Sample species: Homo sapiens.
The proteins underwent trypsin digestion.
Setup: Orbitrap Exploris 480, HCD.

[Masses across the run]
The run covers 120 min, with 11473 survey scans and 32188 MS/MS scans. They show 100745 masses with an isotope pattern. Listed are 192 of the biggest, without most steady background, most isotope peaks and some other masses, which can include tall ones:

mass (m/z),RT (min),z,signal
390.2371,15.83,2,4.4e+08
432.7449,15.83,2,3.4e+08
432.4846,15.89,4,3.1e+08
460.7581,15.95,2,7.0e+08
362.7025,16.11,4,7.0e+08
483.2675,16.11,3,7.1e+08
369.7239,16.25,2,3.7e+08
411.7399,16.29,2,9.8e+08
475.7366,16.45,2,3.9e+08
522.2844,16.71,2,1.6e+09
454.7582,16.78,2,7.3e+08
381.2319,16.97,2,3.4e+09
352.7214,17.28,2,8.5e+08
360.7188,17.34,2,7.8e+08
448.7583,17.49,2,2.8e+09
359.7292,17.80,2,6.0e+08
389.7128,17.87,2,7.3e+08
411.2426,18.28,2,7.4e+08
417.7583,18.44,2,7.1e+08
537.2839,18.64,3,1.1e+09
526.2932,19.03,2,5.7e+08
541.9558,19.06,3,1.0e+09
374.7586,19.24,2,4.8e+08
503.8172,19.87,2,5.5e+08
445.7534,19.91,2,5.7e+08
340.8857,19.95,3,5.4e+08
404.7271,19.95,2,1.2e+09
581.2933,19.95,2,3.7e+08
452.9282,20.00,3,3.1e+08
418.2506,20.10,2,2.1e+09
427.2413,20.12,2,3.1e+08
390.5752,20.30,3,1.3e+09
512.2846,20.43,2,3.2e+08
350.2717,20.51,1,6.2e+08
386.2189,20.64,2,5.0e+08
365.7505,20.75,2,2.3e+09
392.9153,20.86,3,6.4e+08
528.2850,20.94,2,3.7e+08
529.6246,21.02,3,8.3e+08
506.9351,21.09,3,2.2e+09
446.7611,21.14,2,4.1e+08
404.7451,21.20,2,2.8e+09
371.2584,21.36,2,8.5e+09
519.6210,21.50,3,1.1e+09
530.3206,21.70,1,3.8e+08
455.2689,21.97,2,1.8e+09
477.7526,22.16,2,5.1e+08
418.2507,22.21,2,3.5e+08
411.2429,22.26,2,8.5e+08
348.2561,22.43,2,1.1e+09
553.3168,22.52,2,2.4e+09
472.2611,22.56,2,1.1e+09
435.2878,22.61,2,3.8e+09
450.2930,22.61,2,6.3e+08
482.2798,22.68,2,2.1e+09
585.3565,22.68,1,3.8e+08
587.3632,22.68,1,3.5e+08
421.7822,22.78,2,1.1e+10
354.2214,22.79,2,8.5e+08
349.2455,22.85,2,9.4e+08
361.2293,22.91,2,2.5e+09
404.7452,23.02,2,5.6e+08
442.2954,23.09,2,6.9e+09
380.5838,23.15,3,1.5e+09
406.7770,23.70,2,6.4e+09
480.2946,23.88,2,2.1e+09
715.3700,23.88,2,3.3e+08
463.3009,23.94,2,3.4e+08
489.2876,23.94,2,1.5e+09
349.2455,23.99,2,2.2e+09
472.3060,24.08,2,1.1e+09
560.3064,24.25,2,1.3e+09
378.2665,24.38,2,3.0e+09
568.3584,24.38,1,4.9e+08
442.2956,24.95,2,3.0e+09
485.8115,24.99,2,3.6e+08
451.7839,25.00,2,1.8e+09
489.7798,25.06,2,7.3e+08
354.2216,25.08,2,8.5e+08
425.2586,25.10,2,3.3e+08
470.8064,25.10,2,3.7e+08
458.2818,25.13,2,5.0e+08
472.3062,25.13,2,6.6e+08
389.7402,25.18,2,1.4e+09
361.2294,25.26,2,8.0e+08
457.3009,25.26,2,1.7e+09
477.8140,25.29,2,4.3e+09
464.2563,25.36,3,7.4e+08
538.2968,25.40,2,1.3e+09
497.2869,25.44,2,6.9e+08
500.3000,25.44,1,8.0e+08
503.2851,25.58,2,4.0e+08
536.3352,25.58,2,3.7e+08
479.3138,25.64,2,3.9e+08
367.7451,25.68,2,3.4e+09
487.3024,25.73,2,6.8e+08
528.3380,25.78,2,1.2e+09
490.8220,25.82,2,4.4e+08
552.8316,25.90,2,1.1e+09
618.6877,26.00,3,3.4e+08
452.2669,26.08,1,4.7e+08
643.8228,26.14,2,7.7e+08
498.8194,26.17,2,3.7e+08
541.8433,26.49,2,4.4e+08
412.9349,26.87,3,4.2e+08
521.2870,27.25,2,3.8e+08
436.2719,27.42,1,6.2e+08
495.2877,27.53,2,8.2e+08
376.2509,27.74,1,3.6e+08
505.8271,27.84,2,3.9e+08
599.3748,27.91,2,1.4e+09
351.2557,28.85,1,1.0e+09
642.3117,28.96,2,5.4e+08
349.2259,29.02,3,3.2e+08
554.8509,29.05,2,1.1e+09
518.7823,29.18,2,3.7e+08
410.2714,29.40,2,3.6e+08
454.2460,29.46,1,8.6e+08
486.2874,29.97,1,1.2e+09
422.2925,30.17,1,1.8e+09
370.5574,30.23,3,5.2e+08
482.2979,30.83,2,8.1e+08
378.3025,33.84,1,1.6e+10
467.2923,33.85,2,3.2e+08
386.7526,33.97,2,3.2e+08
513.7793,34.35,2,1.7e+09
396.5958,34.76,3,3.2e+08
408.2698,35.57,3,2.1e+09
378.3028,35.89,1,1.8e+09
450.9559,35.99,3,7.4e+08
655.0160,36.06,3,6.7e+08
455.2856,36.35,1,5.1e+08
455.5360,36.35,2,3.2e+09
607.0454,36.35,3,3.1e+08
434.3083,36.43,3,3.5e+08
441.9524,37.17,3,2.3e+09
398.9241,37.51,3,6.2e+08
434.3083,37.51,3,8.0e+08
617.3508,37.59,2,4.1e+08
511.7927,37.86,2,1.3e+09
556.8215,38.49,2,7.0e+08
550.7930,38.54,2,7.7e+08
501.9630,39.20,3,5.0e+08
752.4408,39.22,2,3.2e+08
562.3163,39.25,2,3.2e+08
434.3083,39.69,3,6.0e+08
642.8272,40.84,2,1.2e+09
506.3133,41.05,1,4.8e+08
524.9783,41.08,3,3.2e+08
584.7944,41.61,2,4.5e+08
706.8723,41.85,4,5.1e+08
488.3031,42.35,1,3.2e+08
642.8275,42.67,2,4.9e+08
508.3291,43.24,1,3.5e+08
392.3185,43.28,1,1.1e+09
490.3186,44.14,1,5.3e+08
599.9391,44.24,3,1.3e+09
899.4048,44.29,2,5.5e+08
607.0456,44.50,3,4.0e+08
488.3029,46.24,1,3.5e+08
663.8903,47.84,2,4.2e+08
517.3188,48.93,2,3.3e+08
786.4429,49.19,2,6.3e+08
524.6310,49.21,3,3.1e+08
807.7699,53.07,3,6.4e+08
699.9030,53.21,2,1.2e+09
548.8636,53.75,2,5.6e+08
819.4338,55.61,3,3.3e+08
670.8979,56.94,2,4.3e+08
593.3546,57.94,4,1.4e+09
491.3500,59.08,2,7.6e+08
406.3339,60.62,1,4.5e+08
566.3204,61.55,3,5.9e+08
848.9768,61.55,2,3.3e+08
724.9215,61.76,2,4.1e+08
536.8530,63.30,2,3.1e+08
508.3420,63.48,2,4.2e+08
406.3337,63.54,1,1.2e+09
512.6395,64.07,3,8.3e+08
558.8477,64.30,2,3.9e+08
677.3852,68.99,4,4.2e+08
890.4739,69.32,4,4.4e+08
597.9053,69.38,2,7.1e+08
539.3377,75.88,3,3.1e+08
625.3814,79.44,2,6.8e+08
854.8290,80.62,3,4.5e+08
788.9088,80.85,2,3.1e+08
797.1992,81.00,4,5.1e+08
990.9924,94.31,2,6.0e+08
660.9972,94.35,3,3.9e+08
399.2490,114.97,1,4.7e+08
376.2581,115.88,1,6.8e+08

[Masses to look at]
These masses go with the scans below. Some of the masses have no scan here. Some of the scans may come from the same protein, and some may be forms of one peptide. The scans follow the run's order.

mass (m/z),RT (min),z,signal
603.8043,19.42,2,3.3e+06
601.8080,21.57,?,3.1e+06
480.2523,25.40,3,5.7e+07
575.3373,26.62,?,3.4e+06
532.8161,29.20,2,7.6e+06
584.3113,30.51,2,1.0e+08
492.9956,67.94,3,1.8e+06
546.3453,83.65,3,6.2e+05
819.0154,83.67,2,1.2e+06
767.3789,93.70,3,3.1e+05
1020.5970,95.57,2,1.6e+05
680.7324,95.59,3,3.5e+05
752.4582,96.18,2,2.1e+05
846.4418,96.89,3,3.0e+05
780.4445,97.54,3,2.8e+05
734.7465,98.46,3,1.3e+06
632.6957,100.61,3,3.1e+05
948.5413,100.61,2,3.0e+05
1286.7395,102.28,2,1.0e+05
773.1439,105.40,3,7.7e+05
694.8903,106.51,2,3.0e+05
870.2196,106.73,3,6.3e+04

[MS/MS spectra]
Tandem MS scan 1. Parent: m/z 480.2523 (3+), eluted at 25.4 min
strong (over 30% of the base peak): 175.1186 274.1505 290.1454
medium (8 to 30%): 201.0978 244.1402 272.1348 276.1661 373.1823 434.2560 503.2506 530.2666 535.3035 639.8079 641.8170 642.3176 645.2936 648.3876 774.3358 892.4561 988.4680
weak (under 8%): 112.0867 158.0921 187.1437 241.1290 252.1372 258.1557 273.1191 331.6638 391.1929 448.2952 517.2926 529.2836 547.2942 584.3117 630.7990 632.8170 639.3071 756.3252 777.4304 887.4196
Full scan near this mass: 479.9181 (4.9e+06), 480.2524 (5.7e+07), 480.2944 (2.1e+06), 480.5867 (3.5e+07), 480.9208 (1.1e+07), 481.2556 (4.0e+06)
Putative IDs:
1) (+304.21)-ETLEDTRDR: high, 99%
Protein: Apolipoprotein B-100 (APOB, P04114)
Matched peaks: 112.0867 (imm R-NH3), 158.0921 (y1-NH3), 175.1186 (y1), 258.1557 (TR internal), 272.1348 (y2-H2O), 273.1191 (y2-NH3), 274.1505 (y4++), 290.1454 (y2), 331.6638 (y5++), 373.1823 (DTR internal), 434.2560 (b1), 503.2506 (y8++), 517.2926 (b2-H2O), 529.2836 (y4-H2O), 530.2666 (y4-NH3), 535.3035 (b2), 547.2942 (y4), 632.8170 (b8++), 645.2936 (y5-NH3), 648.3876 (b3), 774.3358 (y6-NH3), 777.4304 (b4), 887.4196 (y7-NH3), 892.4561 (b5), 988.4680 (y8-NH3)

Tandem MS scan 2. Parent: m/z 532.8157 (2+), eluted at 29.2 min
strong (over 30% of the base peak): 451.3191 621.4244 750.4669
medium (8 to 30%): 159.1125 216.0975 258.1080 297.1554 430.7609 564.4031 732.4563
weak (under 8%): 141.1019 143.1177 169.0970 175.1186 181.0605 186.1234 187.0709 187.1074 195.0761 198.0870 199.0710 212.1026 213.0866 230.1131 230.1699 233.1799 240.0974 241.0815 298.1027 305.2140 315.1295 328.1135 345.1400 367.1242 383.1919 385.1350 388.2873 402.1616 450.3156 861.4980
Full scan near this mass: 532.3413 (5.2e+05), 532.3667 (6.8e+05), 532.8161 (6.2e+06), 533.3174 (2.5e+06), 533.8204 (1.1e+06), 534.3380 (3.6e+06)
Putative IDs:
1) VSQEGLK(+304.21): high, 99%
Protein: Apolipoprotein B-100 (APOB, P04114)
Matched peaks: 159.1125 (a2), 169.0970 (b2-H2O), 187.0709 (EG internal), 187.1074 (b2), 198.0870 (SQ-H2O internal), 216.0975 (SQ internal), 230.1131 (QE-CO internal), 240.0974 (QE-H2O internal), 258.1080 (QE internal), 297.1554 (b3-H2O), 305.2140 (intact tag), 315.1295 (QEG internal), 345.1400 (SQE internal), 402.1616 (SQEG internal), 430.7609 (y5-H2O++), 451.3191 (y1), 564.4031 (y2), 621.4244 (y3), 732.4563 (y4-H2O), 750.4669 (y4), 861.4980 (y5-NH3)

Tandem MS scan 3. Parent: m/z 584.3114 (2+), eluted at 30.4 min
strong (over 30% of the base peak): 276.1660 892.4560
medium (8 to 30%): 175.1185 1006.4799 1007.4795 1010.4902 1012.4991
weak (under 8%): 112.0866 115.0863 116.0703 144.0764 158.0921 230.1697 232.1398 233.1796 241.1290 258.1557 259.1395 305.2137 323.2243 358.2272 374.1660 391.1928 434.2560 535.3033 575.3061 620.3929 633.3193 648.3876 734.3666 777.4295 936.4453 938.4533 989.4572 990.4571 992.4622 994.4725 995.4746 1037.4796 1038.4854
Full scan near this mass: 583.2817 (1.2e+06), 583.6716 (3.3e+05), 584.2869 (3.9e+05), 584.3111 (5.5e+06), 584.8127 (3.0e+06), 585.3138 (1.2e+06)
Against scan 1, this peptide measures about 271.13 Da lighter. Recurring here: that scan's b1, b2, b3, b4, b5 and y1. Shifted by that mass: that scan's y4 to 276.1660 (y2 here).
Putative IDs:
1) (+304.21)-ETLEDTR: high, 99%
Protein: Apolipoprotein B-100 (APOB, P04114)
Matched peaks: 112.0866 (imm R-NH3), 158.0921 (y1-NH3), 175.1185 (y1), 258.1557 (y2-H2O), 259.1395 (y2-NH3), 276.1660 (y2), 305.2137 (intact tag), 374.1660 (y3-NH3), 391.1928 (y3), 434.2560 (b1), 535.3033 (b2), 575.3061 (parent-H2O++), 620.3929 (a3), 633.3193 (y5), 648.3876 (b3), 734.3666 (y6), 777.4295 (b4), 892.4560 (b5)

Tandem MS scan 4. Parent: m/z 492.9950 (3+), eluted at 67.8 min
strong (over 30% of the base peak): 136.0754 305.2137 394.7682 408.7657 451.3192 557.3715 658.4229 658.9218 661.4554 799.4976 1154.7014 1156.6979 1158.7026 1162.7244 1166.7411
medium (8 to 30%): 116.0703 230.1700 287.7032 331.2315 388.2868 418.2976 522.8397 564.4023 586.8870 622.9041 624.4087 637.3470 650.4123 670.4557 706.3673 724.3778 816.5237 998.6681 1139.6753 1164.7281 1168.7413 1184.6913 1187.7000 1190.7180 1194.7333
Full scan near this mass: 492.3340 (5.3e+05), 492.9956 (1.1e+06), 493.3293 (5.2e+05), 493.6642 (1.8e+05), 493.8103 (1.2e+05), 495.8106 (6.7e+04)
Putative IDs:
1) (+304.21)-LRLEPLK(+304.21): high, 99%
Protein: Apolipoprotein B-100 (APOB, P04114)
Matched peaks: 287.7032 (b2++), 305.2137 (intact tag), 331.2315 (y3++), 408.7657 (b4++), 418.2976 (b1), 451.3192 (y1), 557.3715 (b2-NH3), 564.4023 (y2), 661.4554 (y3), 670.4557 (b3-NH3), 799.4976 (b4-NH3), 816.5237 (b4)

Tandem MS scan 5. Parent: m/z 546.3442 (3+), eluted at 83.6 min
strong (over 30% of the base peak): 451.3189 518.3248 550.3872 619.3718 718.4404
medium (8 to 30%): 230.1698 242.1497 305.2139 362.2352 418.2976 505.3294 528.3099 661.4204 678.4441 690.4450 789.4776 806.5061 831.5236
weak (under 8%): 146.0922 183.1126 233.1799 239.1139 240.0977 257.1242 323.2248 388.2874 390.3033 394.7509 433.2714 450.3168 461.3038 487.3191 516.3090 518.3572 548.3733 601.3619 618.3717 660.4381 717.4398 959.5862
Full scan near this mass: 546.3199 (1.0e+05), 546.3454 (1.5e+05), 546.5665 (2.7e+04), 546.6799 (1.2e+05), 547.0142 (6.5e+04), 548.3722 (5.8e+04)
Putative IDs:
1) (+304.21)-LSNVLQQVK(+304.21): high, 99%
Protein: Apolipoprotein B-100 (APOB, P04114)
Matched peaks: 242.1497 (LQ internal), 257.1242 (QQ internal), 305.2139 (intact tag), 390.3033 (a1), 418.2976 (b1), 451.3189 (y1), 487.3191 (b2-H2O), 505.3294 (b2), 550.3872 (y2), 601.3619 (b3-H2O), 619.3718 (b3), 660.4381 (y3-H2O), 661.4204 (y3-NH3), 678.4441 (y3), 690.4450 (a4), 718.4404 (b4), 789.4776 (y4-NH3), 806.5061 (y4), 831.5236 (b5), 959.5862 (b6)

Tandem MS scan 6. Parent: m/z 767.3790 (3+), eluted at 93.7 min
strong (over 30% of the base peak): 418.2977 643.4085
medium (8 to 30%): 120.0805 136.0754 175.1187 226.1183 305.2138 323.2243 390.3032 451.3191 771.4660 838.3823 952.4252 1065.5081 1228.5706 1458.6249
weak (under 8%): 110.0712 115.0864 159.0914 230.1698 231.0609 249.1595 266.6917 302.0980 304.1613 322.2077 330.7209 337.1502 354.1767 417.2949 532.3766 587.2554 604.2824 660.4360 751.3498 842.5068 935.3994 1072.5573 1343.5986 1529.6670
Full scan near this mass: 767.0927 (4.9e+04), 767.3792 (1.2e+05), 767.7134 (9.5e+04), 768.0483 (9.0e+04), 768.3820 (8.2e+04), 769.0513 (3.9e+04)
Putative IDs:
1) (+304.21)-LPQQAN(+0.98)DYLNSFNWER: high, 99%
Protein: Apolipoprotein B-100 (APOB, P04114)
Matched peaks: 120.0805 (imm F), 136.0754 (imm Y), 159.0914 (imm W), 175.1187 (y1), 226.1183 (PQ internal), 231.0609 (N(+0.98)D internal), 302.0980 (AN(+0.98)D internal), 304.1613 (y2), 305.2138 (intact tag), 354.1767 (PQQ internal), 390.3032 (a1), 418.2977 (b1), 587.2554 (y4-NH3), 604.2824 (y4), 643.4085 (b3), 751.3498 (y5), 771.4660 (b4), 838.3823 (y6), 842.5068 (b5), 935.3994 (y7-NH3), 952.4252 (y7), 1065.5081 (y8), 1072.5573 (b7), 1228.5706 (y9), 1343.5986 (y10), 1458.6249 (y11), 1529.6670 (y12)

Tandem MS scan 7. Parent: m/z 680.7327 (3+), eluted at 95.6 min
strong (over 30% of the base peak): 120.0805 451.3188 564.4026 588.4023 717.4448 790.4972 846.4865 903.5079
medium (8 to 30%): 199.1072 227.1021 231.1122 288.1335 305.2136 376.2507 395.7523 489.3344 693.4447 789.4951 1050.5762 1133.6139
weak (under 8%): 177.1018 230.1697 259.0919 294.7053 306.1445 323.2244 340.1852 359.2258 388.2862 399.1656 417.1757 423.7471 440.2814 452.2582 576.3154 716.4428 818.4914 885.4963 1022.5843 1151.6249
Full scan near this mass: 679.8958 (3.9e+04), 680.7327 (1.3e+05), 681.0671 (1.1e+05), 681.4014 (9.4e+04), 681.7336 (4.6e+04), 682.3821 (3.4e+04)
Putative IDs:
1) (+304.21)-ALVEQ(+0.98)GFTVPEIK(+304.21): high, 99%
Protein: Apolipoprotein B-100 (APOB, P04114)
Matched peaks: 120.0805 (imm F), 199.1072 (PE-CO internal), 227.1021 (PE internal), 259.0919 (EQ(+0.98) internal), 288.1335 (GFT-H2O internal), 305.2136 (intact tag), 306.1445 (GFT internal), 340.1852 (PEI internal), 376.2507 (b1), 395.7523 (y4++), 451.3188 (y1), 489.3344 (b2), 564.4026 (y2), 588.4023 (b3), 693.4447 (y3), 717.4448 (b4), 790.4972 (y4), 818.4914 (a5), 846.4865 (b5), 885.4963 (b6-H2O), 903.5079 (b6), 1022.5843 (a7), 1050.5762 (b7), 1133.6139 (b8-H2O), 1151.6249 (b8)

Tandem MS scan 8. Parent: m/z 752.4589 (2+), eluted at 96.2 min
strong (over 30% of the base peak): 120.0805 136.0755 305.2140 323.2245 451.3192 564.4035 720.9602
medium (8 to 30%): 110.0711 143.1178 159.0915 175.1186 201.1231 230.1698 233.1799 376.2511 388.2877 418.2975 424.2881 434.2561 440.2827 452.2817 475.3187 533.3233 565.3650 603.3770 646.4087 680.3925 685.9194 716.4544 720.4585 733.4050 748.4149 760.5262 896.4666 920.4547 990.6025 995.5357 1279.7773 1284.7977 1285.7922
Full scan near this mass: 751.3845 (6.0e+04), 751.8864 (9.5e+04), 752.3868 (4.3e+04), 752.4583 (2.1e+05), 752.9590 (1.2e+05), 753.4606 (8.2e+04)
Putative IDs:
1) (+304.21)-FLDM(+15.99)LIK(+304.21): high, 98%
Protein: Apolipoprotein B-100 (APOB, P04114)
Matched peaks: 120.0805 (imm F), 305.2140 (intact tag), 424.2881 (a1), 451.3192 (y1), 452.2817 (b1), 564.4035 (y2), 565.3650 (b2), 680.3925 (b3), 720.4585 (parent-CH4SO++), 760.5262 (y4-CH4SO)

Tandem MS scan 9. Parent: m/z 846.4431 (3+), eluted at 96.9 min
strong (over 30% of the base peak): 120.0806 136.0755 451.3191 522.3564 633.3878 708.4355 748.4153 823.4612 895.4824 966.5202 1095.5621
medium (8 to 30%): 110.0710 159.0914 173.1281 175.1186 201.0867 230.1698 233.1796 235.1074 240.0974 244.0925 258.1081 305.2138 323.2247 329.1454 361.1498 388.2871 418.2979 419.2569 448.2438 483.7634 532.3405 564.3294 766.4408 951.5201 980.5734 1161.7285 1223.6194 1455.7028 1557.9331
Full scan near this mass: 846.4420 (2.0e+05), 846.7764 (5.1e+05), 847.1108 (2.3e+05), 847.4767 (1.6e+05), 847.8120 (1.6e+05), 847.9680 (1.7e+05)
Putative IDs:
1) (+304.21)-NLTDFAEQYSIQDWAK(+304.21): high, 99%
Protein: Apolipoprotein B-100 (APOB, P04114)
Matched peaks: 120.0806 (imm F), 136.0755 (imm Y), 159.0914 (imm W), 201.0867 (AE internal), 240.0974 (EQ-H2O internal), 244.0925 (QD internal), 258.1081 (EQ internal), 305.2138 (intact tag), 329.1454 (AEQ internal), 419.2569 (b1), 451.3191 (y1), 522.3564 (y2), 532.3405 (b2), 633.3878 (b3), 708.4355 (y3), 748.4153 (b4), 823.4612 (y4), 895.4824 (b5), 951.5201 (y5), 966.5202 (b6), 1095.5621 (b7), 1223.6194 (b8), 1455.7028 (b10-H2O)

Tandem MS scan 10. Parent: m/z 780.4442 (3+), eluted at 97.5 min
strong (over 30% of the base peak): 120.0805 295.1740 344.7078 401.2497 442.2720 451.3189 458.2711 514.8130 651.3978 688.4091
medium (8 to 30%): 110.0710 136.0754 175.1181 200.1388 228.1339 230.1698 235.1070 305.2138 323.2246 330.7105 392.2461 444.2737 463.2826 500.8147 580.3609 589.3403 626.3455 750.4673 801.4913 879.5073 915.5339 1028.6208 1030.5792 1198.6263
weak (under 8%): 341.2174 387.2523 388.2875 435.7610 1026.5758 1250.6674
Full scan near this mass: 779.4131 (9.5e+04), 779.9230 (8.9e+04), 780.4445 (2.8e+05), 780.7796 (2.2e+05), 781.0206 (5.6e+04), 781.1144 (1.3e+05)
Putative IDs:
1) (+304.21)-HFVINLIGDFEVAEK(+304.21): high, 99%
Protein: Apolipoprotein B-100 (APOB, P04114)
Matched peaks: 110.0710 (imm H), 120.0805 (imm F), 200.1388 (IN-CO internal), 228.1339 (IN internal), 295.1740 (b2++), 305.2138 (intact tag), 341.2174 (INL internal), 344.7078 (b3++), 392.2461 (b4-H2O++), 401.2497 (b4++), 442.2720 (b1), 451.3189 (y1), 458.2711 (b5++), 514.8130 (b6++), 580.3609 (y2), 589.3403 (b2), 651.3978 (y3), 688.4091 (b3), 750.4673 (y4), 801.4913 (b4), 879.5073 (y5), 915.5339 (b5), 1026.5758 (y6), 1028.6208 (b6), 1198.6263 (y8)

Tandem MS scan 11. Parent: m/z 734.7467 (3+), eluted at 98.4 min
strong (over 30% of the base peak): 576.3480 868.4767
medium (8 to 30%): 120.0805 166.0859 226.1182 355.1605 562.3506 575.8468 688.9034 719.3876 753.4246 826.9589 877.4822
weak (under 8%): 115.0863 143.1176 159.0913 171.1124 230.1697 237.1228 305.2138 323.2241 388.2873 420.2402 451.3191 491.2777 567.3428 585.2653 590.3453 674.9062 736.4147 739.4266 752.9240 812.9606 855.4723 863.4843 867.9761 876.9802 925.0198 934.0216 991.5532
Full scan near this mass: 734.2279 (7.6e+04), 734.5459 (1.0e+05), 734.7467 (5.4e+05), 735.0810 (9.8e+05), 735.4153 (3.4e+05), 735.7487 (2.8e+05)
Putative IDs:
1) (+304.21)-DAVEK(+304.21)PQEFTIVAF: high, 99%
Protein: Apolipoprotein B-100 (APOB, P04114)
Matched peaks: 120.0805 (imm F), 143.1176 (AV-CO internal), 166.0859 (y1), 171.1124 (AV internal), 226.1182 (PQ internal), 237.1228 (y2), 305.2138 (intact tag), 355.1605 (PQE internal), 420.2402 (b1), 491.2777 (b2), 562.3506 (a3), 567.3428 (b5-H2O++), 576.3480 (b5++), 590.3453 (b3), 688.9034 (b7++), 719.3876 (b4), 753.4246 (b8++), 826.9589 (b9++), 868.4767 (b10-H2O++), 877.4822 (b10++), 925.0198 (b11-H2O++), 934.0216 (b11++)

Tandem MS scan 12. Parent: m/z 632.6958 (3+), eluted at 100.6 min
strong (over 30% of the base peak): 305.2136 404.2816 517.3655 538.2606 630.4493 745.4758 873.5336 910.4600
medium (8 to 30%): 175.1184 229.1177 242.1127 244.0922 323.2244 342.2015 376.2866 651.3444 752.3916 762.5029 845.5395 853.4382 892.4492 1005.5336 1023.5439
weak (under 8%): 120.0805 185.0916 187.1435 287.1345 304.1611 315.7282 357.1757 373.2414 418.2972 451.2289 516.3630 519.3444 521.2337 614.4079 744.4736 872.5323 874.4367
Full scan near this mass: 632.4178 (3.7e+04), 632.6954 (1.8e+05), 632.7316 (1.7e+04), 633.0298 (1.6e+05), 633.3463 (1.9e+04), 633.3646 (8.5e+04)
Putative IDs:
1) (+304.21)-VLLDQLGTTISFER: high, 99%
Protein: Apolipoprotein B-100 (APOB, P04114)
Matched peaks: 120.0805 (imm F), 175.1184 (y1), 229.1177 (LD internal), 244.0922 (DQ internal), 287.1345 (y2-NH3), 304.1611 (y2), 305.2136 (intact tag), 342.2015 (LLD internal), 357.1757 (LDQ internal), 376.2866 (a1), 404.2816 (b1), 451.2289 (y3), 517.3655 (b2), 521.2337 (y4-NH3), 538.2606 (y4), 630.4493 (b3), 651.3444 (y5), 745.4758 (b4), 752.3916 (y6), 845.5395 (a5), 853.4382 (y7), 873.5336 (b5), 892.4492 (y8-H2O), 910.4600 (y8), 1005.5336 (y9-H2O), 1023.5439 (y9)

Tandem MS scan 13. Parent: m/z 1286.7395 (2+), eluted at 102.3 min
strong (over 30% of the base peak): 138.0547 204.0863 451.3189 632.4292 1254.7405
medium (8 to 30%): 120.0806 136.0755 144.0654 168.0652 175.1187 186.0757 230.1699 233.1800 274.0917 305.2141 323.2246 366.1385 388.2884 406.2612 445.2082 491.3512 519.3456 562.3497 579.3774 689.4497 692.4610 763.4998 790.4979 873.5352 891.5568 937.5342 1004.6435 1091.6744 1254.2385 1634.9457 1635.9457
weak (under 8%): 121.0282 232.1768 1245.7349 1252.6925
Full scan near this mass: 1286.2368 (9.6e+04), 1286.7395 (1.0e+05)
Putative IDs:
1) (+304.21)-TILGTM(+15.99)PAFEVSLQALQK(+304.21) selected as M+1: high, 99%
Protein: Apolipoprotein B-100 (APOB, P04114)
Matched peaks: 120.0806 (imm F), 305.2141 (intact tag), 406.2612 (b1), 445.2082 (PAFE internal), 451.3189 (y1), 491.3512 (a2), 519.3456 (b2), 562.3497 (y2-NH3), 579.3774 (y2), 632.4292 (b3), 689.4497 (b4), 692.4610 (y3), 763.4998 (y4), 790.4979 (b5), 873.5352 (b6-CH4SO), 891.5568 (y5), 937.5342 (b6), 1004.6435 (y6), 1091.6744 (y7), 1252.6925 (b9), 1254.2385 (parent-CH4SO++), 1254.7405 (parent-CH4SO++ isotope), 1634.9457 (y12), 1635.9457 (y12 isotope)

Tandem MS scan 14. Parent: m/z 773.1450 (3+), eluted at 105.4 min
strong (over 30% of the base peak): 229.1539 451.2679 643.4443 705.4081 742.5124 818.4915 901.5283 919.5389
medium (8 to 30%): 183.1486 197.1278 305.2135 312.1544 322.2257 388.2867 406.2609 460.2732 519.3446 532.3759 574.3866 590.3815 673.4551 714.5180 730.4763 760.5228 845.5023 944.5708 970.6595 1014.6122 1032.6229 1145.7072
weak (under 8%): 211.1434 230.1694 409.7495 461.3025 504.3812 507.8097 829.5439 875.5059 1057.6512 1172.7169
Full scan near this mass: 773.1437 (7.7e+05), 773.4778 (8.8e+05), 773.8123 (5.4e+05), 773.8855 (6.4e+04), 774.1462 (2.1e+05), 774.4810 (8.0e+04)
Putative IDs:
1) (+304.21)-TLADLTLLDSPIK(+304.21)VPL: high, 99%
Protein: Apolipoprotein B-100 (APOB, P04114)
Matched peaks: 197.1278 (VP internal), 211.1434 (y2-H2O), 229.1539 (y2), 305.2135 (intact tag), 406.2609 (b1), 504.3812 (K(+304.21)V-CO internal), 519.3446 (b2), 532.3759 (K(+304.21)V internal), 590.3815 (b3), 643.4443 (PIK(+304.21) internal), 705.4081 (b4), 730.4763 (SPIK(+304.21) internal), 742.5124 (y4-H2O), 760.5228 (y4), 818.4915 (b5), 901.5283 (b6-H2O), 919.5389 (b6), 970.6595 (y6), 1014.6122 (b7-H2O), 1032.6229 (b7), 1145.7072 (b8), 1172.7169 (y8)

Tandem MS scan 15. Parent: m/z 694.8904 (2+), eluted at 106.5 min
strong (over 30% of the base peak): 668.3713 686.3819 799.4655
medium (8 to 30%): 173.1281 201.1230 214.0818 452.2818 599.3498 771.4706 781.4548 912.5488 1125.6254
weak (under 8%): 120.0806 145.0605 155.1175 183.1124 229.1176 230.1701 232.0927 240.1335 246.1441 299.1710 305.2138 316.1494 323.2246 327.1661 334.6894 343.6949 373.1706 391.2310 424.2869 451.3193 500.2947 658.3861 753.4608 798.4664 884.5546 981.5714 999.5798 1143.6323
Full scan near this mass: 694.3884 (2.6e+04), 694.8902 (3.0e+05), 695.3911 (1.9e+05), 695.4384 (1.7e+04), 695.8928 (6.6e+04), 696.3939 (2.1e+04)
Putative IDs:
1) (+304.21)-FFSLLSGSLN: high, 99%
Protein: Apolipoprotein B-100 (APOB, P04114)
Matched peaks: 120.0806 (imm F), 145.0605 (SG internal), 173.1281 (SL-CO internal), 183.1124 (SL-H2O internal), 201.1230 (SL internal), 214.0818 (SGS-H2O internal), 229.1176 (y2-NH3), 232.0927 (SGS internal), 246.1441 (y2), 305.2138 (intact tag), 316.1494 (y3-NH3), 373.1706 (y4-NH3), 424.2869 (a1), 452.2818 (b1), 599.3498 (b2), 658.3861 (a3), 668.3713 (b3-H2O), 686.3819 (b3), 771.4706 (a4), 781.4548 (b4-H2O), 799.4655 (b4), 884.5546 (a5), 912.5488 (b5), 981.5714 (b6-H2O), 999.5798 (b6), 1125.6254 (b8-H2O), 1143.6323 (b8)

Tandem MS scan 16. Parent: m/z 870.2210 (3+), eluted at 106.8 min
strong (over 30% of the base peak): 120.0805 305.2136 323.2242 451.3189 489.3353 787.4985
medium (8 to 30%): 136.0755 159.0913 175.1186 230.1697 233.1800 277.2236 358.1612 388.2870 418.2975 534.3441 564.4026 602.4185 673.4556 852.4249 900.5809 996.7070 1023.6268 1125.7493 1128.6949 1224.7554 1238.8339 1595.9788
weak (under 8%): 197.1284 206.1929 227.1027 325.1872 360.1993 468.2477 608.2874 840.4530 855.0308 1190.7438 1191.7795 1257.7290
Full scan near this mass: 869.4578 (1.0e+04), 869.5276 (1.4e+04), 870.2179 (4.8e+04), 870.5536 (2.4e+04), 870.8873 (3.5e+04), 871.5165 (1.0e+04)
Putative IDs:
1) (+304.21)-IAIANIIDEIIEK(+304.21)LK(+304.21): high, 99%
Protein: Apolipoprotein B-100 (APOB, P04114)
Matched peaks: 305.2136 (intact tag), 358.1612 (IDE internal), 418.2975 (b1), 451.3189 (y1), 489.3353 (b2), 564.4026 (y2), 602.4185 (b3), 673.4556 (b4), 787.4985 (b5), 855.0308 (y9++), 900.5809 (b6), 996.7070 (y3), 1125.7493 (y4), 1128.6949 (b8), 1238.8339 (y5), 1257.7290 (b9), 1595.9788 (y8)

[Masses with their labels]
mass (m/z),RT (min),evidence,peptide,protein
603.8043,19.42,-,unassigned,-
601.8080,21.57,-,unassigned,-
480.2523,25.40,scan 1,(+304.21)-ETLEDTRDR,APOB
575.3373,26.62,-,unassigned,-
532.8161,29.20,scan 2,VSQEGLK(+304.21),APOB
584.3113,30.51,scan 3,(+304.21)-ETLEDTR,APOB
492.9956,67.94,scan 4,(+304.21)-LRLEPLK(+304.21),APOB
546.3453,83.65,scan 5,(+304.21)-LSNVLQQVK(+304.21),APOB
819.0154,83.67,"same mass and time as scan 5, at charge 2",(+304.21)-LSNVLQQVK(+304.21),APOB
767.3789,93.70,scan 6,(+304.21)-LPQQAN(+0.98)DYLNSFNWER,APOB
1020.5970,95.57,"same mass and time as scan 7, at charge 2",(+304.21)-ALVEQ(+0.98)GFTVPEIK(+304.21),APOB
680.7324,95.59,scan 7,(+304.21)-ALVEQ(+0.98)GFTVPEIK(+304.21),APOB
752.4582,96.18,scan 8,(+304.21)-FLDM(+15.99)LIK(+304.21),APOB
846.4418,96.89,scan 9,(+304.21)-NLTDFAEQYSIQDWAK(+304.21),APOB
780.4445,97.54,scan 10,(+304.21)-HFVINLIGDFEVAEK(+304.21),APOB
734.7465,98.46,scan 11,(+304.21)-DAVEK(+304.21)PQEFTIVAF,APOB
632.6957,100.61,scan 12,(+304.21)-VLLDQLGTTISFER,APOB
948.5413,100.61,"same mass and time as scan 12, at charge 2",(+304.21)-VLLDQLGTTISFER,APOB
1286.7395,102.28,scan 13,(+304.21)-TILGTM(+15.99)PAFEVSLQALQK(+304.21) selected as M+1,APOB
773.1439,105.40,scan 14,(+304.21)-TLADLTLLDSPIK(+304.21)VPL,APOB
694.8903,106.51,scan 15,(+304.21)-FFSLLSGSLN,APOB
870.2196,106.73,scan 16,(+304.21)-IAIANIIDEIIEK(+304.21)LK(+304.21),APOB

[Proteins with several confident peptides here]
- Scans 1, 2, 3, 4, 5, 6, 7, 8, 9, 10, 11, 12, 13, 14, 15 and 16: 16 peptides of Apolipoprotein B-100 (APOB, P04114). These scans cover residues 1611-1620, 1731-1737, 1814-1820, 2013-2028, 2044-2057, 2118-2133, 2196-2210, 2296-2309, 2319-2333, 2377-2385, 2419-2425, 2514-2522, 2560-2575 and 2579-2609 of its 4563 residues.